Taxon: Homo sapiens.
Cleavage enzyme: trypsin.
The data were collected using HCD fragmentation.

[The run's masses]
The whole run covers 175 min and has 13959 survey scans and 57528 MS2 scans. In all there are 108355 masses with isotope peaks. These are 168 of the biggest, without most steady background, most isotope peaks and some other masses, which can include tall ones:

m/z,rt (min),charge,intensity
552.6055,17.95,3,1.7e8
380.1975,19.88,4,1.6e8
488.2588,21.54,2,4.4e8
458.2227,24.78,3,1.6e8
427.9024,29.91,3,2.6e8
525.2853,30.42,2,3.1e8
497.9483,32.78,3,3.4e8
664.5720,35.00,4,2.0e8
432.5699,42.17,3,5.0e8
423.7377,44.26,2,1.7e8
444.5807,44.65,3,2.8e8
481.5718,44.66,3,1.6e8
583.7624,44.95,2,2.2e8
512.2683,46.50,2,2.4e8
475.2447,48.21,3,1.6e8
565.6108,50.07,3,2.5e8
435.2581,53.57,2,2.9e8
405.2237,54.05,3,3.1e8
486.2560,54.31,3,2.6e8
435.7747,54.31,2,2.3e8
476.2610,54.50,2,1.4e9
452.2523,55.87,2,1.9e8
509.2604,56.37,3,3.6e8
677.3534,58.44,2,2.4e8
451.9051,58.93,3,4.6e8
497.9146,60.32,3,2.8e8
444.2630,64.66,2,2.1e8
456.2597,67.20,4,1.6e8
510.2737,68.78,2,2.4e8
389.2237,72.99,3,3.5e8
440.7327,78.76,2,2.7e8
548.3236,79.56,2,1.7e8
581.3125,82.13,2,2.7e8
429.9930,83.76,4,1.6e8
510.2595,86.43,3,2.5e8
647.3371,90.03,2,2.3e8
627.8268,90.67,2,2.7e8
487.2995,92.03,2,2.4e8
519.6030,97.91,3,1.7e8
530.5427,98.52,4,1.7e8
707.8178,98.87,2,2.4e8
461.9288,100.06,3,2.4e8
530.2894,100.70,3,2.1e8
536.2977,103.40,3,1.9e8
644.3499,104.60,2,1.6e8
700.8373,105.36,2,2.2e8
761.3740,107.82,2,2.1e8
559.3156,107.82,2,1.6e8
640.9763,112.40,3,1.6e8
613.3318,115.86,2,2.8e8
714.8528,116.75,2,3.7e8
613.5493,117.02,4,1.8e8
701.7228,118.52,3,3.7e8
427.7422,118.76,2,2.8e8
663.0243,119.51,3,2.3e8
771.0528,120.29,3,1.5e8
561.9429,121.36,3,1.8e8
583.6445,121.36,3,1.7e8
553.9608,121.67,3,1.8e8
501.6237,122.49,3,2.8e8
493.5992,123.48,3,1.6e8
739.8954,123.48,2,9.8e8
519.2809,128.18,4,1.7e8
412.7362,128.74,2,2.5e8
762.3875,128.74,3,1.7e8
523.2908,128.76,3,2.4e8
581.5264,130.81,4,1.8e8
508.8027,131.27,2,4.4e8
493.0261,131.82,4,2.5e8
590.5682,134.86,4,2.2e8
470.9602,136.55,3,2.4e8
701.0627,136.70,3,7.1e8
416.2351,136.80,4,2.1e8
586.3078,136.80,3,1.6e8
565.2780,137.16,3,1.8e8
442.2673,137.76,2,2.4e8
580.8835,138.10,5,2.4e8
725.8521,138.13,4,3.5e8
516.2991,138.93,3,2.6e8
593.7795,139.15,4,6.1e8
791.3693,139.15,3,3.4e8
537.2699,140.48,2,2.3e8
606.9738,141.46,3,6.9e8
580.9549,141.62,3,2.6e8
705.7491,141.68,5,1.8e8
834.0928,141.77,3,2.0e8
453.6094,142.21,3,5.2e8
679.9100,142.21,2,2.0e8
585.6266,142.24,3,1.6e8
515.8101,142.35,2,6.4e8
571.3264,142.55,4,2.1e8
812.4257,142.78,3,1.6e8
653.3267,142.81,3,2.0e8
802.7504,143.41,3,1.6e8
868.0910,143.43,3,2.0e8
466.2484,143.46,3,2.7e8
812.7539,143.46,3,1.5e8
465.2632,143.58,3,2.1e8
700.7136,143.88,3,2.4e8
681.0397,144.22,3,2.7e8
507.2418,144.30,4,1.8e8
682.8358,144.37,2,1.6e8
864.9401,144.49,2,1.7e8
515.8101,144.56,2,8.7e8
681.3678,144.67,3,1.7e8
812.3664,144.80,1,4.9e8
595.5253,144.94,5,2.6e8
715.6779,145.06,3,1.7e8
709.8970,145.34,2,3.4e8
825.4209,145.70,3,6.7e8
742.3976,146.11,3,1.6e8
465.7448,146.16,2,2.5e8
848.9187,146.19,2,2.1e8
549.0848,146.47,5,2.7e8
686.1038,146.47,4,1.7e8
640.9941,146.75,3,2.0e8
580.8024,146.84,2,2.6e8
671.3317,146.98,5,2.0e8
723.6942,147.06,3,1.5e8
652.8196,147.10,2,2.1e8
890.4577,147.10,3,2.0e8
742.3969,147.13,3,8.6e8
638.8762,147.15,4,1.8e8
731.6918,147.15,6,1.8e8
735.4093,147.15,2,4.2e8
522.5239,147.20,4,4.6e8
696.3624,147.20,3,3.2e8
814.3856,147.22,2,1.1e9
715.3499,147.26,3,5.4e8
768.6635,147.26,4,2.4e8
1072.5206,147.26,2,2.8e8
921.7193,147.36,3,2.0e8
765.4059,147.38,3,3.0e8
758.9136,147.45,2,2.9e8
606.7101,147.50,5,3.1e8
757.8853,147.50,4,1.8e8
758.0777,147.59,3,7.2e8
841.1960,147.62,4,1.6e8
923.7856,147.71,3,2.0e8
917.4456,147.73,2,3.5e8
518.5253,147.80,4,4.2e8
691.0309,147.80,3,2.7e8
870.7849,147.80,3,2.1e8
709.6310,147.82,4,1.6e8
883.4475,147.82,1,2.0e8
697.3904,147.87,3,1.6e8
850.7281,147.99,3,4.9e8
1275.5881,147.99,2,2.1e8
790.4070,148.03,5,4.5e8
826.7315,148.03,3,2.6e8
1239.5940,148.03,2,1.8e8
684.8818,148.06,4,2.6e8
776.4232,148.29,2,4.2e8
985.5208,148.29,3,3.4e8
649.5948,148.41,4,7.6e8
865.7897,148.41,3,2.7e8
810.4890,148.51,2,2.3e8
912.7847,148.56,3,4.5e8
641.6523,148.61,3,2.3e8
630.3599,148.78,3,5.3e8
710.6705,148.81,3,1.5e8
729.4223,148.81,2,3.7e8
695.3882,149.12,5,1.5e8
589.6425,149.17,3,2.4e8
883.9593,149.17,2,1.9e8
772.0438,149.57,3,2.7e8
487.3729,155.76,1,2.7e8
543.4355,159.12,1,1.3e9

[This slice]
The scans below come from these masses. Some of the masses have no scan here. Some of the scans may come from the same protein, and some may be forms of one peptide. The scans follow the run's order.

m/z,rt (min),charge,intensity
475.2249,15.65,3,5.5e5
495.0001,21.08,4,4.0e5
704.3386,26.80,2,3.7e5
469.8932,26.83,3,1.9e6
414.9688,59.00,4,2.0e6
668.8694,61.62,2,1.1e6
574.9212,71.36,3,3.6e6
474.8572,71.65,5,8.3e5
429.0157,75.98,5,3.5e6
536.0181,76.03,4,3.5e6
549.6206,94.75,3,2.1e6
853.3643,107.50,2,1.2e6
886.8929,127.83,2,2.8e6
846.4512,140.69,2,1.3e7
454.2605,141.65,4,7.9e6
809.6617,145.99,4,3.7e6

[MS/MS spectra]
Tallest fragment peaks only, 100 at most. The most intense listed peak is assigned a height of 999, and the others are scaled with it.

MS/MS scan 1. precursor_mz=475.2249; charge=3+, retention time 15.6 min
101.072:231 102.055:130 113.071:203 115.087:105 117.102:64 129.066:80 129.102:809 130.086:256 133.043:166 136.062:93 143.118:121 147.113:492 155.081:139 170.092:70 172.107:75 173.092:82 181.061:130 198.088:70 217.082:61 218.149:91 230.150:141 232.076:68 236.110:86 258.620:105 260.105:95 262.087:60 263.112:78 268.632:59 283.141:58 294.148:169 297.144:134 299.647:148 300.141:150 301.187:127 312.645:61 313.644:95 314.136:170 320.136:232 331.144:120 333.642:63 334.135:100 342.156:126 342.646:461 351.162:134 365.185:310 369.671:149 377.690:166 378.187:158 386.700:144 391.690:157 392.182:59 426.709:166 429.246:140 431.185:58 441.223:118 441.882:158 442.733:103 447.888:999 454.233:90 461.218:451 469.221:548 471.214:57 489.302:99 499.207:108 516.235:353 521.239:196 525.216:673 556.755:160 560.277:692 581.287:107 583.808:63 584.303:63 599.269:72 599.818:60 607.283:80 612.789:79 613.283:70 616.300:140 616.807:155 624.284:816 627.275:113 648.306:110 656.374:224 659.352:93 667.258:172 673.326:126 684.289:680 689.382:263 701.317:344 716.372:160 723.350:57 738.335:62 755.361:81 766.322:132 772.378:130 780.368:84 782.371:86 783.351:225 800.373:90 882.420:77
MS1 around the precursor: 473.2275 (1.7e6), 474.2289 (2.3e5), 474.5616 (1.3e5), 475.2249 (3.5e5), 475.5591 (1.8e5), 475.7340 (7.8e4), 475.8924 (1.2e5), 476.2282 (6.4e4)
Ions assigned:
mz,ion
624.284,y5
129.102,y1-H2O
684.289,b6-NH3
525.216,y4
469.221,precursor-H2O³⁺
147.113,y1
342.646,b6-NH3²⁺
461.218,y4-CH4SO
516.235,b4
701.317,b6
365.185,y3
130.086,y1-NH3
101.072,a1
783.351,b7-NH3
521.239,b9-H2O²⁺
314.136,b5-NH3²⁺
294.148,y2
133.043,C(cam) immonium
556.755,b10-H2O²⁺
716.372,y7-CH4SO
391.690,b7-H2O²⁺
230.150,y2-CH4SO
351.162,b6²⁺
301.187,y3-CH4SO
342.156,b6-H2O²⁺
331.144,int(VC[+57.0215]A)
441.223,b8-H2O²⁺
648.306,y11²⁺
499.207,b4-NH3
258.620,b4²⁺
260.105,int(VC[+57.0215])
313.644,b5-H2O²⁺
659.352,y6-CH4SO
782.371,b7-H2O
780.368,y7
612.789,y10²⁺
263.112,y4²⁺
882.420,b8-NH3
172.107,a2
170.092,b3-NH3²⁺
232.076,int(C[+57.0215]A)
312.645,y5²⁺
392.182,b7-NH3²⁺
723.350,y6
Best candidate: QARC[+57.0215]QGVVC[+57.0215]AM[+15.9949]K 99%
Protein: Cold shock domain-containing protein E1 (CSDE1, O75534)

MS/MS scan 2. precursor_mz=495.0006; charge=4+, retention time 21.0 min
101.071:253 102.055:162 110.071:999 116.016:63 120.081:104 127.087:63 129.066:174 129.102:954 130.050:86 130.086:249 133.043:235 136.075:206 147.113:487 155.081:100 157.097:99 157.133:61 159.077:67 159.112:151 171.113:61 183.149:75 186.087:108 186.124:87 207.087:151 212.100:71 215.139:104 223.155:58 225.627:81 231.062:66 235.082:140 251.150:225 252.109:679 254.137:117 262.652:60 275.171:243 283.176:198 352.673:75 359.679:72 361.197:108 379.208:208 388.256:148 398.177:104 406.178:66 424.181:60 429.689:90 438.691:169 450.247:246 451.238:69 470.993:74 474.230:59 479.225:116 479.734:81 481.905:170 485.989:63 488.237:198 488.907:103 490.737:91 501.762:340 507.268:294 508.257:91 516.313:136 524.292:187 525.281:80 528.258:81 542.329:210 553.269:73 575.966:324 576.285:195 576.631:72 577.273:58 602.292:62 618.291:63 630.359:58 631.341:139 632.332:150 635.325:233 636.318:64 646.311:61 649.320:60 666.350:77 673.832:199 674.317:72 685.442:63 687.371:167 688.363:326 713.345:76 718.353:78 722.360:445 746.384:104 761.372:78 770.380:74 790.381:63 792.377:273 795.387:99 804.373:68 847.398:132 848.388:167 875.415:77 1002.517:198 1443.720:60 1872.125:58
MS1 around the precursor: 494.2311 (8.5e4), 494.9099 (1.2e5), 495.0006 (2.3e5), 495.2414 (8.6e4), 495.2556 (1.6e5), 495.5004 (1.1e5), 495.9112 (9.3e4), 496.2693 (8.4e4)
Ions assigned:
mz,ion
110.071,H immonium
129.102,y1-H2O
252.109,b2
147.113,y1
722.360,y14²⁺
501.762,y9²⁺
688.363,b7
575.966,y17³⁺
792.377,y7
130.086,y1-NH3
673.832,y13²⁺
488.237,b10²⁺
283.176,int(PGK)
1002.517,y9
481.905,y14³⁺
102.055,E immonium
235.082,b2-NH3
631.341,b6
479.225,b10-H2O²⁺
490.737,precursor-NH3⁴⁺
528.258,b11-NH3²⁺
713.345,y14-H2O²⁺
406.178,b4
636.318,y12-H2O²⁺
1443.720,y14
Best candidate: HNPGKPGEGTPISSREGEK 90%
Protein: Zinc finger CCCH domain-containing protein 7B (ZC3H7B, Q9UGR2)

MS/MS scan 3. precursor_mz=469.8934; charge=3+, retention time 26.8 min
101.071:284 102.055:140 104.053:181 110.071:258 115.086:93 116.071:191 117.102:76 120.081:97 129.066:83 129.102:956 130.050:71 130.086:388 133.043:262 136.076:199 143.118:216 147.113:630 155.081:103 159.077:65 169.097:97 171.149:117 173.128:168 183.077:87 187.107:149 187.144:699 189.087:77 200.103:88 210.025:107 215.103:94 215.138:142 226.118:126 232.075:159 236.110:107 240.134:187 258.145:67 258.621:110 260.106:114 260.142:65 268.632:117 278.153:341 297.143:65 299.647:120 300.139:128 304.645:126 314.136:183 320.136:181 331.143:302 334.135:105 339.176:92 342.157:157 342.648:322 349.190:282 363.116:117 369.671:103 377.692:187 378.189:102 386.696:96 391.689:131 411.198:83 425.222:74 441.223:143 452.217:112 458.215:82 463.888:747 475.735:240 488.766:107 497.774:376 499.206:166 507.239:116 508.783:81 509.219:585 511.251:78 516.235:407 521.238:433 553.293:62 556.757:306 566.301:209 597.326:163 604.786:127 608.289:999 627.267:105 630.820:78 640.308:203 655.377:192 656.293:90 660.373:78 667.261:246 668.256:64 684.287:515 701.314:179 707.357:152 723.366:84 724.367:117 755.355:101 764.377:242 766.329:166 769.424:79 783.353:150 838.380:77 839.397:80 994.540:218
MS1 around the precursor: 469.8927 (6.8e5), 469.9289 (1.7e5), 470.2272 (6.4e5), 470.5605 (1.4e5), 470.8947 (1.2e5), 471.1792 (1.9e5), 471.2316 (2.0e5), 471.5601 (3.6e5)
Relative to scan 1, this peptide measures about 15.99 Da lighter. The peaks in common include scan 1's b4, b4²⁺, b6 and y1. Moved by the same mass, divided by the ion's charge: that scan's y2 to 278.153, y3 to 349.190, y4 to 509.219, y5 to 608.289, y5²⁺ to 304.645.
Ions assigned:
mz,ion
608.289,y5
129.102,y1-H2O
463.888,precursor-H2O³⁺
147.113,y1
509.219,y4
684.287,b6-NH3
521.238,b9-H2O²⁺
516.235,b4
130.086,y1-NH3
278.153,y2
342.648,b6-NH3²⁺
556.757,b10-H2O²⁺
331.143,int(VC[+57.0215]A)
101.071,a1
349.190,y3
133.043,C(cam) immonium
764.377,y7
640.308,y11²⁺
314.136,b5-NH3²⁺
104.053,M immonium
701.314,b6
499.206,b4-NH3
232.075,int(C[+57.0215]A)
342.157,b6-H2O²⁺
707.357,y6
783.353,b7-NH3
441.223,b8-H2O²⁺
391.689,b7-H2O²⁺
604.786,y10²⁺
304.645,y5²⁺
363.116,int(C[+57.0215]AM)
260.106,int(VC[+57.0215])
258.621,b4²⁺
627.267,b5-NH3
339.176,b3-NH3
200.103,b2
183.077,b2-NH3
260.142,y2-H2O
Best candidate: QARC[+57.0215]QGVVC[+57.0215]AMK 99%
Protein: Cold shock domain-containing protein E1 (CSDE1, O75534)

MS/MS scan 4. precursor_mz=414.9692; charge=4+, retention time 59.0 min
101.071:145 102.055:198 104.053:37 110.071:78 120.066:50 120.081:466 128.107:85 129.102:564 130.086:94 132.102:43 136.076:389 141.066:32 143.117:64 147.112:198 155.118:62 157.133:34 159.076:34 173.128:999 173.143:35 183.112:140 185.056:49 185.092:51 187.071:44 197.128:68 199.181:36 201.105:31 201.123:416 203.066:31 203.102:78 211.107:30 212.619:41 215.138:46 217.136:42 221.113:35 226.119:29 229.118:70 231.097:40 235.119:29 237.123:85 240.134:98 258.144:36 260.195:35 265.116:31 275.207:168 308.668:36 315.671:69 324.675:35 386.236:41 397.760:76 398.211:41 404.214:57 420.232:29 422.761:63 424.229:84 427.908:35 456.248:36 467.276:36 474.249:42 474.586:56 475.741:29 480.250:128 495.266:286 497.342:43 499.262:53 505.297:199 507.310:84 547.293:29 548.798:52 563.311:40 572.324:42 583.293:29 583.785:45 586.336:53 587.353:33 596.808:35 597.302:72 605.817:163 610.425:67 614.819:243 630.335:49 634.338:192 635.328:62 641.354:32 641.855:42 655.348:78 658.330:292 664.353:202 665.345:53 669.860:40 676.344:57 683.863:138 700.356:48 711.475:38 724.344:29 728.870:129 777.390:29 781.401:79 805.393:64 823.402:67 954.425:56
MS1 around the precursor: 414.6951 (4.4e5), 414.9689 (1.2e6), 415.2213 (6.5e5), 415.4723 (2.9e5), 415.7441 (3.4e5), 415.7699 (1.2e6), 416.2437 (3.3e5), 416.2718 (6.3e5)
Ions assigned:
mz,ion
173.128,a2
129.102,y1-H2O
120.081,F immonium
201.123,b2
136.076,Y immonium
614.819,y10²⁺
664.353,y11²⁺
505.297,y4
102.055,E immonium
147.112,y1
634.338,y5
275.207,y2
605.817,y10-H2O²⁺
183.112,b2-H2O
728.870,y12²⁺
240.134,int(EK-H2O)
130.086,y1-NH3
781.401,y6
655.348,y11-H2O²⁺
203.102,int(ET-CO)
229.118,int(VE)
386.236,y3-H2O
231.097,int(ET)
258.144,int(EK)
308.668,y5-H2O²⁺
211.107,int(VE-H2O)
Best candidate: TVEVGRAYFETEKK 99%
Protein: Eukaryotic peptide chain release factor GTP-binding subunit ERF3A (GSPT1, P15170)

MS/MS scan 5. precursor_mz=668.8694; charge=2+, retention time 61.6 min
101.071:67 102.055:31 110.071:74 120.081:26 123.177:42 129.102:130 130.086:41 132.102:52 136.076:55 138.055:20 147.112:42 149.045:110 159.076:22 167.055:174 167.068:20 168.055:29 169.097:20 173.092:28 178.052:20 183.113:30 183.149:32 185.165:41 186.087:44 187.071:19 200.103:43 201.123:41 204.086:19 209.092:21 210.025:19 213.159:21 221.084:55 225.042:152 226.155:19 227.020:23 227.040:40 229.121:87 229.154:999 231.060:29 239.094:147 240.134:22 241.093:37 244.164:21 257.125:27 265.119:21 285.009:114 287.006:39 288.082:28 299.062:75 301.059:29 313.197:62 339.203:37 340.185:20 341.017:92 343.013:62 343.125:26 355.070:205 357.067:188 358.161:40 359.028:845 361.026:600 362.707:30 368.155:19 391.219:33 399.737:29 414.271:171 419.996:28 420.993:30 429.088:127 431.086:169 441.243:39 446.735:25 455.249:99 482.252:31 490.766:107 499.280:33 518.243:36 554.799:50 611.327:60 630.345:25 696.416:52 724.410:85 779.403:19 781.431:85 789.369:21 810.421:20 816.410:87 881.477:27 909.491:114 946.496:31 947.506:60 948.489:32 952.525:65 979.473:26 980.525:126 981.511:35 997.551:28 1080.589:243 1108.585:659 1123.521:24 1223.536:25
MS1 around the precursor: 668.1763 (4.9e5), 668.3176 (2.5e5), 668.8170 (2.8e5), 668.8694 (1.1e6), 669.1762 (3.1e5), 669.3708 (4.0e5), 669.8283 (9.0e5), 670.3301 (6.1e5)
Ions assigned:
mz,ion
229.154,y2
1108.585,b11
1080.589,a11
129.102,a2
980.525,b10
909.491,b9
490.766,b10²⁺
455.249,b9²⁺
781.431,b8
724.410,b7
101.071,Q immonium
952.525,a10
313.197,b3
611.327,b6
132.102,y1
696.416,a7
554.799,b11²⁺
339.203,y3-H2O
391.219,b8²⁺
482.252,b10-NH3²⁺
362.707,b7²⁺
257.125,int(GQA)
446.735,b9-NH3²⁺
340.185,y3-NH3
Best candidate: VGRPSNIGQAQPI 99%
Protein: Poly(U)-binding-splicing factor PUF60 (PUF60, Q9UHX1)

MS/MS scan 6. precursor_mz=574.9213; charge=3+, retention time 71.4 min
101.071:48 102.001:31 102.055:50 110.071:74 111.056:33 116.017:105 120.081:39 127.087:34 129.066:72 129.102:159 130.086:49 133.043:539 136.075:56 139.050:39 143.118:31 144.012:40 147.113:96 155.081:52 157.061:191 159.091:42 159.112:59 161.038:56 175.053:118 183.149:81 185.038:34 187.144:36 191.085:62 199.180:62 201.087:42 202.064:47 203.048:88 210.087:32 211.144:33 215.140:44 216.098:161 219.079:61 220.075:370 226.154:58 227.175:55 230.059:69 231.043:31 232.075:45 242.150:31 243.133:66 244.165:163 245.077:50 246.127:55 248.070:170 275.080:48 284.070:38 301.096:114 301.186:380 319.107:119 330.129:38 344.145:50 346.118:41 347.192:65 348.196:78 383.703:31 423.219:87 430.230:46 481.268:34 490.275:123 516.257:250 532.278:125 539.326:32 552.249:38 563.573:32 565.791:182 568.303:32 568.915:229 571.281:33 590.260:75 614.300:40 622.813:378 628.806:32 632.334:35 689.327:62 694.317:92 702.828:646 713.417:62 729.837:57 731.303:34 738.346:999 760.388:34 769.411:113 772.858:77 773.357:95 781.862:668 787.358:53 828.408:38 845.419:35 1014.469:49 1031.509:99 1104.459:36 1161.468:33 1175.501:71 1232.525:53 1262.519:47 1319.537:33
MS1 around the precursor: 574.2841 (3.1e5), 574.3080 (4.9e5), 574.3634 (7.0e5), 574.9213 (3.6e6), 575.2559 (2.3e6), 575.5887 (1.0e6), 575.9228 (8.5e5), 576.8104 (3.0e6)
Ions assigned:
mz,ion
738.346,y12²⁺
781.862,y13²⁺
702.828,y11²⁺
133.043,a1
301.186,y3
622.813,y10²⁺
220.075,a2
516.257,y8²⁺
568.915,precursor-H2O³⁺
565.791,y9²⁺
248.070,b2
244.165,y2
129.102,y1-H2O
319.107,b3
301.096,b3-H2O
1031.509,y8
147.113,y1
773.357,y13-NH3²⁺
694.317,y11-NH3²⁺
423.219,y7²⁺
772.858,y13-H2O²⁺
590.260,y5
230.059,b2-H2O
689.327,y6
226.154,y2-H2O
729.837,y12-NH3²⁺
155.081,int(GP)
102.055,E immonium
130.086,y1-NH3
275.080,int(C[+57.0215]N)
430.230,y4
232.075,int(AC[+57.0215])
159.091,W immonium
346.118,int(AC[+57.0215]N)
614.300,y10-NH3²⁺
828.408,y7-NH3
127.087,int(GP-CO)
Best candidate: C[+57.0215]SAC[+57.0215]NVWRVC[+57.0215]EGPK 99%
Protein: Cold shock domain-containing protein E1 (CSDE1, O75534)

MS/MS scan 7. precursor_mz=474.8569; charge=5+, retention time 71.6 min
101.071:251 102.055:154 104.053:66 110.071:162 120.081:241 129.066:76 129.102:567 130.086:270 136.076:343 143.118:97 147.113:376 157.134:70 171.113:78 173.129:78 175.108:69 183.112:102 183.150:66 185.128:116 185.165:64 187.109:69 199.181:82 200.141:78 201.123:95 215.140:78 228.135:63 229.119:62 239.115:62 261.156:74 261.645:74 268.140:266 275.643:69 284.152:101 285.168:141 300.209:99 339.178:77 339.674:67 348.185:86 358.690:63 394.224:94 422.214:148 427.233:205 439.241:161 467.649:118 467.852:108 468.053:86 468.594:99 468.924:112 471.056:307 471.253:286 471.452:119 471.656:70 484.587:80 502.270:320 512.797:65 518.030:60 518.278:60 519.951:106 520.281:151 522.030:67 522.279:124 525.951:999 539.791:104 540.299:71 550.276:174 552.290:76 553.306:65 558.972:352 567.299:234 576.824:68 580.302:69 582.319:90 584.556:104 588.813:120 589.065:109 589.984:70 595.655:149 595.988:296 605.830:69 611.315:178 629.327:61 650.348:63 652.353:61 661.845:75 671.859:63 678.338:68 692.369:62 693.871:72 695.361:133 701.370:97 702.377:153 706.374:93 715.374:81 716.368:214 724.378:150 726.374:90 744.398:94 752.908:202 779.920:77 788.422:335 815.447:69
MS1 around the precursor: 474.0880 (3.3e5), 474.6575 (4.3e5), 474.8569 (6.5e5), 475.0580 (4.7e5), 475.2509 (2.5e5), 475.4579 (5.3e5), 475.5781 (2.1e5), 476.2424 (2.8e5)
Ions assigned:
mz,ion
525.951,y14³⁺
129.102,y1-H2O
147.113,y1
558.972,y15³⁺
788.422,y14²⁺
502.270,y13³⁺
471.056,precursor-H2O⁵⁺
471.253,precursor-NH3⁵⁺
130.086,y1-NH3
268.140,b2-NH3
101.071,a1
567.299,b5
752.908,y13²⁺
550.276,b5-NH3
439.241,b4
702.377,y12²⁺
422.214,b4-NH3
285.168,b2
695.361,b6
471.452,precursor-NH3⁵⁺ isotope
284.152,b5²⁺
468.594,y12³⁺
143.118,int(VA-CO)
744.398,y13-NH3²⁺
348.185,y3
171.113,int(VA)
200.141,int(QV-CO)
339.178,b6-H2O²⁺
779.920,y14-NH3²⁺
693.871,y12-NH3²⁺
471.656,precursor-NH3⁵⁺ 2nd isotope
275.643,b5-NH3²⁺
678.338,b6-NH3
339.674,b6-NH3²⁺
228.135,int(QV)
Best candidate: QRPGQQVATC[+57.0215]VRLLGRNSNSK isolated at M+1 90%
Protein: Cold shock domain-containing protein E1 (CSDE1, O75534)

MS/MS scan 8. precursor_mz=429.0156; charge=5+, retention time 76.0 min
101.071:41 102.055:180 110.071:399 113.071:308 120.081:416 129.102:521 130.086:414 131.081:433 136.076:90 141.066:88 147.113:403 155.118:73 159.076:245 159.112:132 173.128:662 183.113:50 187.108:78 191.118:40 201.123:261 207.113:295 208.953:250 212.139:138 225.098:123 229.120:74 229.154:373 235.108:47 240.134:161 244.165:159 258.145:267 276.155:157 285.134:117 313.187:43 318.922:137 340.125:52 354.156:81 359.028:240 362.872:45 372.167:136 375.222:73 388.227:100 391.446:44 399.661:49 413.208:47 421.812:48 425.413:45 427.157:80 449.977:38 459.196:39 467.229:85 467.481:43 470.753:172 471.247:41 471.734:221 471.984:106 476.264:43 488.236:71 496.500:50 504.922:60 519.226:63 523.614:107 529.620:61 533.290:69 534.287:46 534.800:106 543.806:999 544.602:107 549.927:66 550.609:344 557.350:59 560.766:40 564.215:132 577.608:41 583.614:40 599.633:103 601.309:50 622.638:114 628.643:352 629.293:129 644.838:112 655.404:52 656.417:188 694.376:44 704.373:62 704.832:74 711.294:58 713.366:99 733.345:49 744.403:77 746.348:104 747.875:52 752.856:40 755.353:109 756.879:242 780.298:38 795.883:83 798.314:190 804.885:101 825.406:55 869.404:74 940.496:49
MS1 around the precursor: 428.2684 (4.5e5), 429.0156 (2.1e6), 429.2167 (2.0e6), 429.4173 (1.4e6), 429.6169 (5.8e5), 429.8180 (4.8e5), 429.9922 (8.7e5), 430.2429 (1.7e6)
Ions assigned:
mz,ion
543.806,y9²⁺
173.128,int(TV-CO)
129.102,y1-H2O
131.081,a2
120.081,F immonium
130.086,y1-NH3
147.113,y1
110.071,H immonium
628.643,y16³⁺
550.609,y14³⁺
207.113,int(SF-CO)
258.145,b3
201.123,int(TV)
159.076,b2
756.879,y13²⁺
102.055,E immonium
240.134,b3-H2O
276.155,y2
372.167,int(SFH)
159.112,int(VS-CO)
629.293,b6
225.098,int(HS)
285.134,b8³⁺
622.638,b17³⁺
644.838,y11²⁺
534.800,y9-H2O²⁺
599.633,y15³⁺
804.885,b14²⁺
388.227,y7-H2O²⁺
713.366,y12²⁺
141.066,b2-H2O
795.883,b14-H2O²⁺
354.156,int(SFH-H2O)
427.157,int(SHSD)
187.108,int(VS)
375.222,y3
533.290,y5
519.226,b10-H2O²⁺
504.922,y13³⁺
825.406,y14²⁺
747.875,y13-H2O²⁺
340.125,int(HSD)
183.113,int(TV-H2O)
601.309,y10²⁺
235.108,int(SF)
362.872,y9³⁺
425.413,precursor-H2O⁵⁺
476.264,y4
459.196,int(SFHS)
Best candidate: GTVSFHSHSDHRFLGTVEK 99%
Protein: Cold shock domain-containing protein E1 (CSDE1, O75534)

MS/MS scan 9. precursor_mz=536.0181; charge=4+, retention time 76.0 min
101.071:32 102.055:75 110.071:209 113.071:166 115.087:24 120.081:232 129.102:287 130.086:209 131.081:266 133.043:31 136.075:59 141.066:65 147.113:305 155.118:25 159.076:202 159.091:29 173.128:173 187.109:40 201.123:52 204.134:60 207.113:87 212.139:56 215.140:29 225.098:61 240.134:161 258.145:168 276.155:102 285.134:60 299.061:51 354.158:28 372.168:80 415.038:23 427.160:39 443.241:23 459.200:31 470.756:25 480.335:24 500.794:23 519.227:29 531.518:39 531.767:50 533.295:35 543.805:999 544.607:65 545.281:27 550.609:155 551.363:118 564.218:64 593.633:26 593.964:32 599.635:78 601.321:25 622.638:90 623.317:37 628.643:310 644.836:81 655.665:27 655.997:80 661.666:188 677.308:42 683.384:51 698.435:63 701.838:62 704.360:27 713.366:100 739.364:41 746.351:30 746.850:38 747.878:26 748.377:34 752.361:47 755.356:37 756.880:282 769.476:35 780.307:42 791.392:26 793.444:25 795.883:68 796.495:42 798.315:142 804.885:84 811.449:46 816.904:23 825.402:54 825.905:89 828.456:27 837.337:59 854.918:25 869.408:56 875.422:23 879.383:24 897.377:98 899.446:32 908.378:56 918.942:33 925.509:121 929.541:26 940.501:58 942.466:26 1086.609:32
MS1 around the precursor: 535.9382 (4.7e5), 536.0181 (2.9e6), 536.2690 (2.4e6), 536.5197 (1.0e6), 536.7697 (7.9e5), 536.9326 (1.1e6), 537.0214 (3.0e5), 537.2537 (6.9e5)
The same neutral mass as scan 8, at another charge and at about the same time. Shared peaks include that scan's y9²⁺, y10²⁺, y11²⁺, y12²⁺, y13²⁺, y14³⁺, y15³⁺ and y16³⁺.
Ions assigned:
mz,ion
543.805,y9²⁺
628.643,y16³⁺
147.113,y1
129.102,y1-H2O
756.880,y13²⁺
131.081,a2
120.081,F immonium
110.071,H immonium
130.086,y1-NH3
159.076,b2
661.666,y17³⁺
173.128,int(TV-CO)
258.145,b3
240.134,b3-H2O
550.609,y14³⁺
276.155,y2
713.366,y12²⁺
622.638,b17³⁺
804.885,b14²⁺
644.836,y11²⁺
372.168,int(SFH)
599.635,y15³⁺
102.055,E immonium
795.883,b14-H2O²⁺
141.066,b2-H2O
225.098,int(HS)
285.134,b8³⁺
201.123,int(TV)
531.767,precursor-NH3⁴⁺
187.109,int(VS)
427.160,int(SHSD)
531.518,precursor-H2O⁴⁺
533.295,y5
748.377,y13-H2O²⁺ isotope
1086.609,y9
459.200,int(SFHS)
519.227,b10-H2O²⁺
354.158,int(SFH-H2O)
704.360,y12-H2O²⁺
747.878,y13-H2O²⁺
942.466,y16²⁺
601.321,y10²⁺
793.444,y7
816.904,y14-NH3²⁺
Best candidate: GTVSFHSHSDHRFLGTVEK 99%
Protein: Cold shock domain-containing protein E1 (CSDE1, O75534)

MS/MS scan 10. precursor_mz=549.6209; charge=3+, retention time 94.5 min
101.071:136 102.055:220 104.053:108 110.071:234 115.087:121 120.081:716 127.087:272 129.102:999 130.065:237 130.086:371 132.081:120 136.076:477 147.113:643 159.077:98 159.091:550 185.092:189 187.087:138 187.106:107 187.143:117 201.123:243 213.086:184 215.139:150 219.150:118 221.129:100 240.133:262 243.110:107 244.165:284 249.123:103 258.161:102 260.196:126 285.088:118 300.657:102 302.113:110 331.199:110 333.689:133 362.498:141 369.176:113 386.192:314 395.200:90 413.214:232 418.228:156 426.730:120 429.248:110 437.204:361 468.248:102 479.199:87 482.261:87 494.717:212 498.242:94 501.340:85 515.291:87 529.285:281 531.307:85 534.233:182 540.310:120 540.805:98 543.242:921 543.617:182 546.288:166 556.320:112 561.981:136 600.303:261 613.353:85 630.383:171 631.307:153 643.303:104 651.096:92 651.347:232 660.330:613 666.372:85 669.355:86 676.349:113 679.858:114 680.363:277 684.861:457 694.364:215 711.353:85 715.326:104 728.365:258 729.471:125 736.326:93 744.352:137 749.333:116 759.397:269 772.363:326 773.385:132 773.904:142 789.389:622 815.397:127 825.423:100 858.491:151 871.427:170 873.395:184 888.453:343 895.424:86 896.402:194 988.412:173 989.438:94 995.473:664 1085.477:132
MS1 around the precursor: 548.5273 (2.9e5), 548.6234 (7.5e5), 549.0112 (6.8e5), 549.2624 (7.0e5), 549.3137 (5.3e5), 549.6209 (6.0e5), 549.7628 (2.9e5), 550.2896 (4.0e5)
Ions assigned:
mz,ion
129.102,y1-H2O
120.081,F immonium
147.113,y1
789.389,b6
660.330,y6
130.086,y1-NH3
888.453,b7
772.363,b6-NH3
386.192,b6-H2O²⁺
244.165,y2
759.397,y7
102.055,E immonium
543.617,precursor-H2O³⁺
871.427,b7-NH3
546.288,y5
418.228,y4
101.071,a1
331.199,y3
643.303,y6-NH3
395.200,b6²⁺
Best candidate: QLRFEDVVNQSSPK 99%
Protein: Nucleolysin TIAR (TIAL1, Q01085)
Probably co-isolated: VFRQYWDIPDGTDC[+57.0215]HRK (4+), giving b4 531.307, y4 600.303, b5 694.364, y5 715.326, y7 873.395, b7 995.473, y9 1085.477

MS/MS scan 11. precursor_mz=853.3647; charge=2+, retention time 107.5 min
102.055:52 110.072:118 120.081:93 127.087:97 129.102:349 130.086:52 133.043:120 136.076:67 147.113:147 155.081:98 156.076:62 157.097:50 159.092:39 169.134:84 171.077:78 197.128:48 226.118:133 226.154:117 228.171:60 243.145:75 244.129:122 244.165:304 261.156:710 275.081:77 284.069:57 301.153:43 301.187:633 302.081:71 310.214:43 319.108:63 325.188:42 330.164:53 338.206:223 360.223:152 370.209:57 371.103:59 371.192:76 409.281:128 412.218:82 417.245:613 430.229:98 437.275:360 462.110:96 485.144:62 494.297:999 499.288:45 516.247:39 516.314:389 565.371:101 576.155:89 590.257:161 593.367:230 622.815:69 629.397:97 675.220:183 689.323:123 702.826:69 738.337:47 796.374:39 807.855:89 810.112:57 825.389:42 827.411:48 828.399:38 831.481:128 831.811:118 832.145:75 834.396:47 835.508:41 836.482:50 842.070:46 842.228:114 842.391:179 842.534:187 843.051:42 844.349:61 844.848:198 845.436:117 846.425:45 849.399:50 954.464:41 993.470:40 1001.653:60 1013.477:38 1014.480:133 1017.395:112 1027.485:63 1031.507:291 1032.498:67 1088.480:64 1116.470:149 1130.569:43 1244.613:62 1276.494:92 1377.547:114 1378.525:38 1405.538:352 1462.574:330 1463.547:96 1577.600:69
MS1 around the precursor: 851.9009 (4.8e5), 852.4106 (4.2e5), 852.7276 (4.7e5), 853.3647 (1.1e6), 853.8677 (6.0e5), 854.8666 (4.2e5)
Relative to scan 6, the neutral mass is about 17.03 Da lighter. Recurring here: that scan's y3, y4, y5, y6, y8, y10²⁺, y11²⁺ and y12²⁺. Shifted by that mass: that scan's b3 to 302.081.
Ions assigned:
mz,ion
301.187,y3
1405.538,b11
129.102,y1-H2O
1462.574,b12
244.165,y2
1031.507,y8
844.848,precursor-NH3²⁺
675.220,b6
590.257,y5
1116.470,b9
147.113,y1
1014.480,y8-NH3
689.323,y6
133.043,C(cam) immonium
845.436,y7
226.154,y2-H2O
1377.547,a11
1017.395,b8
430.229,y4
462.110,b4
1276.494,b10
576.155,b5
412.218,y4-H2O
302.081,b3
702.826,y11²⁺
622.815,y10²⁺
1088.480,a9
319.108,int(SAC[+57.0215])
1244.613,y10
844.349,precursor-H2O²⁺
284.069,b3-H2O
102.055,E immonium
130.086,y1-NH3
827.411,y7-H2O
738.337,y12²⁺
1130.569,y9
159.092,W immonium
828.399,y7-NH3
Best candidate: C[+39.9949]SAC[+57.0215]NVWRVC[+57.0215]EGPK 75%
Protein: Cold shock domain-containing protein E1 (CSDE1, O75534), if the peptide is right

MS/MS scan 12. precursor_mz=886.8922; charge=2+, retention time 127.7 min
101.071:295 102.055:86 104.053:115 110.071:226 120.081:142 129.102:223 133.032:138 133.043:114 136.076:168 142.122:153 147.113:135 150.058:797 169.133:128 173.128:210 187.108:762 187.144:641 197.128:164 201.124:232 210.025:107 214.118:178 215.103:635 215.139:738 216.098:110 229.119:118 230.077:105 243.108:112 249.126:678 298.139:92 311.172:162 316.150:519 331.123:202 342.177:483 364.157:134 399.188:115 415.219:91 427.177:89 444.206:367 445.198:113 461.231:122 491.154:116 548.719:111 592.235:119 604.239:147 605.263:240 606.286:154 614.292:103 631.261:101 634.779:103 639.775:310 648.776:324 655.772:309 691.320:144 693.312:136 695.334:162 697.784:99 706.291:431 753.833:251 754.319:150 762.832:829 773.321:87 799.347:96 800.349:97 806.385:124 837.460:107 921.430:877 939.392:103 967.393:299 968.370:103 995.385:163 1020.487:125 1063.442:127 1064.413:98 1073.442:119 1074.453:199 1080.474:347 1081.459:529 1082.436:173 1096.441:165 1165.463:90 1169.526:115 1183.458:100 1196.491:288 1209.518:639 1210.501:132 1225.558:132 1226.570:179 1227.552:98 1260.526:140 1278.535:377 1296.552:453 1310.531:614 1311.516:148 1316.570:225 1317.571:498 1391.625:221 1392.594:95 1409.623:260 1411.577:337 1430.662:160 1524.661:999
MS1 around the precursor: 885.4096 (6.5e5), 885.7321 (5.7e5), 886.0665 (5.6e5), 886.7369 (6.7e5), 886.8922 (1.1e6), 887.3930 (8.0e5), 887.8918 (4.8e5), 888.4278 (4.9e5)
Ions assigned:
mz,ion
1524.661,b13
762.832,b13²⁺
150.058,y1
187.108,int(DV-CO)
215.139,b2
249.126,y2
187.144,a2
1209.518,b10
215.103,int(DV)
316.150,int(SID)
1296.552,b11
1278.535,b11-H2O
444.206,b4
1080.474,b9
648.776,b11²⁺
639.775,b11-H2O²⁺
967.393,b8
1409.623,b12
753.833,b13-H2O²⁺
605.263,b10²⁺
201.124,int(SI)
110.071,H immonium
1391.625,b12-H2O
173.128,int(SI-CO)
331.123,int(TND)
197.128,b2-H2O
311.172,b3-H2O
606.286,int(PEHLE)
754.319,b13-NH3²⁺
604.239,b5
693.312,y6
364.157,y3
1063.442,b9-NH3
229.119,int(ID)
491.154,int(TNDC[+57.0215])
104.053,M immonium
133.043,C(cam) immonium
216.098,int(TN)
230.077,int(ND)
939.392,a8
1392.594,b12-NH3
298.139,int(SID-H2O)
415.219,int(SIDV)
427.177,b4-NH3
102.055,E immonium
Best candidate: ITNDC[+57.0215]PEHLESIDVM 99%
Protein: Lysophospholipase-like protein 1 (LYPLAL1, Q5VWZ2)

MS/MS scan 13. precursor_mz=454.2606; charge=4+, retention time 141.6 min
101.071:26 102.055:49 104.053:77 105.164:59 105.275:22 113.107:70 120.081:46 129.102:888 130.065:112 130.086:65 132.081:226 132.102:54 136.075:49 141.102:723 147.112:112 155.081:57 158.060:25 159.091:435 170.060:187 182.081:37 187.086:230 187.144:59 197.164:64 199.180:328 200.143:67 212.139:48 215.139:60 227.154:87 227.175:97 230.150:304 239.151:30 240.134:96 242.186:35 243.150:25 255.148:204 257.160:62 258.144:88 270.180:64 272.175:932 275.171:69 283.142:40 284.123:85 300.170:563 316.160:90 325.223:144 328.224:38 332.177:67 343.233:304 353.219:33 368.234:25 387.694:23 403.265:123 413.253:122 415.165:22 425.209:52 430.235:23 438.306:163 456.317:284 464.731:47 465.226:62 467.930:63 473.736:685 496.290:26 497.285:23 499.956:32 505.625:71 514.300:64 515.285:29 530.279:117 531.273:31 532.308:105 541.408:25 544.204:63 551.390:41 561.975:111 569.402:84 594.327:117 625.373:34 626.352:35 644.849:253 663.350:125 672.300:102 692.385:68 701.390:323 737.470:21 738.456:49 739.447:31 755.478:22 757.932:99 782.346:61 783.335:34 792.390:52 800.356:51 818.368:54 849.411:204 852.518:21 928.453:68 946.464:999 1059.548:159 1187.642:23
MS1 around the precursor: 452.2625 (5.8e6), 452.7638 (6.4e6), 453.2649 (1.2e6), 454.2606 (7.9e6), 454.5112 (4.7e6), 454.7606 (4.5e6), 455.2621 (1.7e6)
Ions assigned:
mz,ion
946.464,y8
272.175,a2
129.102,y1-H2O
473.736,y8²⁺
300.170,b2
159.091,W immonium
199.180,int(IL-CO)
701.390,y12²⁺
343.233,int(LTK)
230.150,int(TK)
456.317,int(ILTK)
644.849,y11²⁺
849.411,y7
1059.548,y9
325.223,int(LTK-H2O)
663.350,y5
403.265,y3
413.253,b3
594.327,y10²⁺
530.279,y9²⁺
147.112,y1
532.308,y4
672.300,int(PGEMEK)
757.932,y13²⁺
227.175,int(IL)
316.160,y8³⁺
258.144,y2-NH3
284.123,int(PGE)
104.053,M immonium
505.625,y13³⁺
275.171,y2
928.453,y8-H2O
692.385,y12-H2O²⁺
332.177,y5²⁺
130.086,y1-NH3
514.300,y4-H2O
544.204,int(PGEME)
467.930,y12³⁺
465.226,y8-NH3²⁺
257.160,y2-H2O
215.139,int(LT)
187.144,int(LT-CO)
155.081,int(PG)
425.209,y7²⁺
792.390,y6
738.456,b6-NH3
102.055,E immonium
212.139,int(TK-H2O)
464.731,y8-H2O²⁺
328.224,int(ILT)
242.186,int(KL)
515.285,y4-NH3
101.071,Q immonium
430.235,y11³⁺
387.694,y6-H2O²⁺
1187.642,y10
755.478,b6
415.165,int(PGEM)
737.470,b6-H2O
Best candidate: LWILTKLPGEMEKQK 98%
Protein: Lysophospholipase-like protein 1 (LYPLAL1, Q5VWZ2)

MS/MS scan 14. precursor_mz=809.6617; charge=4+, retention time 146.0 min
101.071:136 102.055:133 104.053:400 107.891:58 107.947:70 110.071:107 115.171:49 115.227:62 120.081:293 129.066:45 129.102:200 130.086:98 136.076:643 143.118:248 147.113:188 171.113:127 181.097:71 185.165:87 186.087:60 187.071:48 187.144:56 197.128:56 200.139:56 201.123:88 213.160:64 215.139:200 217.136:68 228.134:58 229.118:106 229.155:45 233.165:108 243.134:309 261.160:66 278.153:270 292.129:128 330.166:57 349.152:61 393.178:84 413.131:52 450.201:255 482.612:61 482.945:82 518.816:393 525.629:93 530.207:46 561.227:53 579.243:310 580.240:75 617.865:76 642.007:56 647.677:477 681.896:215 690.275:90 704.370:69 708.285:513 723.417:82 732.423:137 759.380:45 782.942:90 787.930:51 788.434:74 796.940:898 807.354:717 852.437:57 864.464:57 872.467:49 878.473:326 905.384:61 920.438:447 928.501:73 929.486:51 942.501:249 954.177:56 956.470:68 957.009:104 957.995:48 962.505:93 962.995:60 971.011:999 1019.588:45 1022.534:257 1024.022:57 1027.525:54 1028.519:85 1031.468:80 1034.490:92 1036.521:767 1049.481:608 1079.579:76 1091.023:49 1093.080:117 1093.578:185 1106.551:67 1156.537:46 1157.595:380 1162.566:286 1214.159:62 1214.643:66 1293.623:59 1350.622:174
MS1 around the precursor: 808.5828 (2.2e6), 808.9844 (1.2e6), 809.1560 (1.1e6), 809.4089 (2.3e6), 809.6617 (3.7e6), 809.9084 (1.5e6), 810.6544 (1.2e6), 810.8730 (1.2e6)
Ions assigned:
mz,ion
971.011,b17²⁺
796.940,b14²⁺
807.354,y7
136.076,Y immonium
1049.481,y9
708.285,y6
647.677,b17³⁺
920.438,y8
104.053,M immonium
518.816,b9²⁺
1157.595,b20²⁺
878.473,b15²⁺
579.243,y5
243.134,int(IE)
1162.566,y10
278.153,y2
450.201,y4
942.501,b16²⁺
681.896,b12²⁺
129.102,y1-H2O
215.139,int(IE-CO)
147.113,y1
1093.578,b19²⁺ isotope
1350.622,y12
732.423,b13²⁺
101.071,Q immonium
102.055,E immonium
292.129,int(YQ)
1093.080,b19²⁺
229.118,int(VE)
130.086,y1-NH3
962.505,b17-NH3²⁺
690.275,y6-H2O
201.123,int(VE-CO)
185.165,a2
393.178,y3
723.417,b13-H2O²⁺
1031.468,y9-H2O
617.865,b11²⁺
788.434,b14-NH3²⁺
213.160,b2
349.152,int(YQG)
186.087,int(QG)
1027.525,b18-H2O²⁺
561.227,y5-H2O
787.930,b14-H2O²⁺
187.071,int(EG)
Best candidate: VIRPLRSVDPTQTEYQGMIEIVEEGDMK isolated at M+2 99%
Protein: Cold shock domain-containing protein E1 (CSDE1, O75534)

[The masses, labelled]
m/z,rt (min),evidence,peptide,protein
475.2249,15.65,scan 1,QARC[+57.0215]QGVVC[+57.0215]AM[+15.9949]K,CSDE1
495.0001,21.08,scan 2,HNPGKPGEGTPISSREGEK,ZC3H7B
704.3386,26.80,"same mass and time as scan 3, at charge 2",QARC[+57.0215]QGVVC[+57.0215]AMK,CSDE1
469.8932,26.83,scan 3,QARC[+57.0215]QGVVC[+57.0215]AMK,CSDE1
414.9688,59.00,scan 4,TVEVGRAYFETEKK,GSPT1
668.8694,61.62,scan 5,VGRPSNIGQAQPI,PUF60
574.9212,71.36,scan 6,C[+57.0215]SAC[+57.0215]NVWRVC[+57.0215]EGPK,CSDE1
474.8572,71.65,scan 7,QRPGQQVATC[+57.0215]VRLLGRNSNSK isolated at M+1,CSDE1
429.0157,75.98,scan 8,GTVSFHSHSDHRFLGTVEK,CSDE1
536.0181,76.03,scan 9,GTVSFHSHSDHRFLGTVEK,CSDE1
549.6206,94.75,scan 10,QLRFEDVVNQSSPK,TIAL1
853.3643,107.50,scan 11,C[+39.9949]SAC[+57.0215]NVWRVC[+57.0215]EGPK (uncertain),"CSDE1, if the peptide is right"
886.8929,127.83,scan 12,ITNDC[+57.0215]PEHLESIDVM,LYPLAL1
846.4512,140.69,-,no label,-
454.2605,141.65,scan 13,LWILTKLPGEMEKQK,LYPLAL1
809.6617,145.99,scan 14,VIRPLRSVDPTQTEYQGMIEIVEEGDMK isolated at M+2,CSDE1

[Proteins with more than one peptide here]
- Scans 1, 3, 6, 7, 8, 9 and 14: 5 peptides of Cold shock domain-containing protein E1 (CSDE1, O75534). These scans cover residues 183-194, 416-434, 497-517, 601-628 and 730-743 of its 798 residues. Scan 11 may belong here too.
- Scans 12 and 13: 2 peptides of Lysophospholipase-like protein 1 (LYPLAL1, Q5VWZ2). These scans cover residues 83-97 and 223-237 of its 237 residues.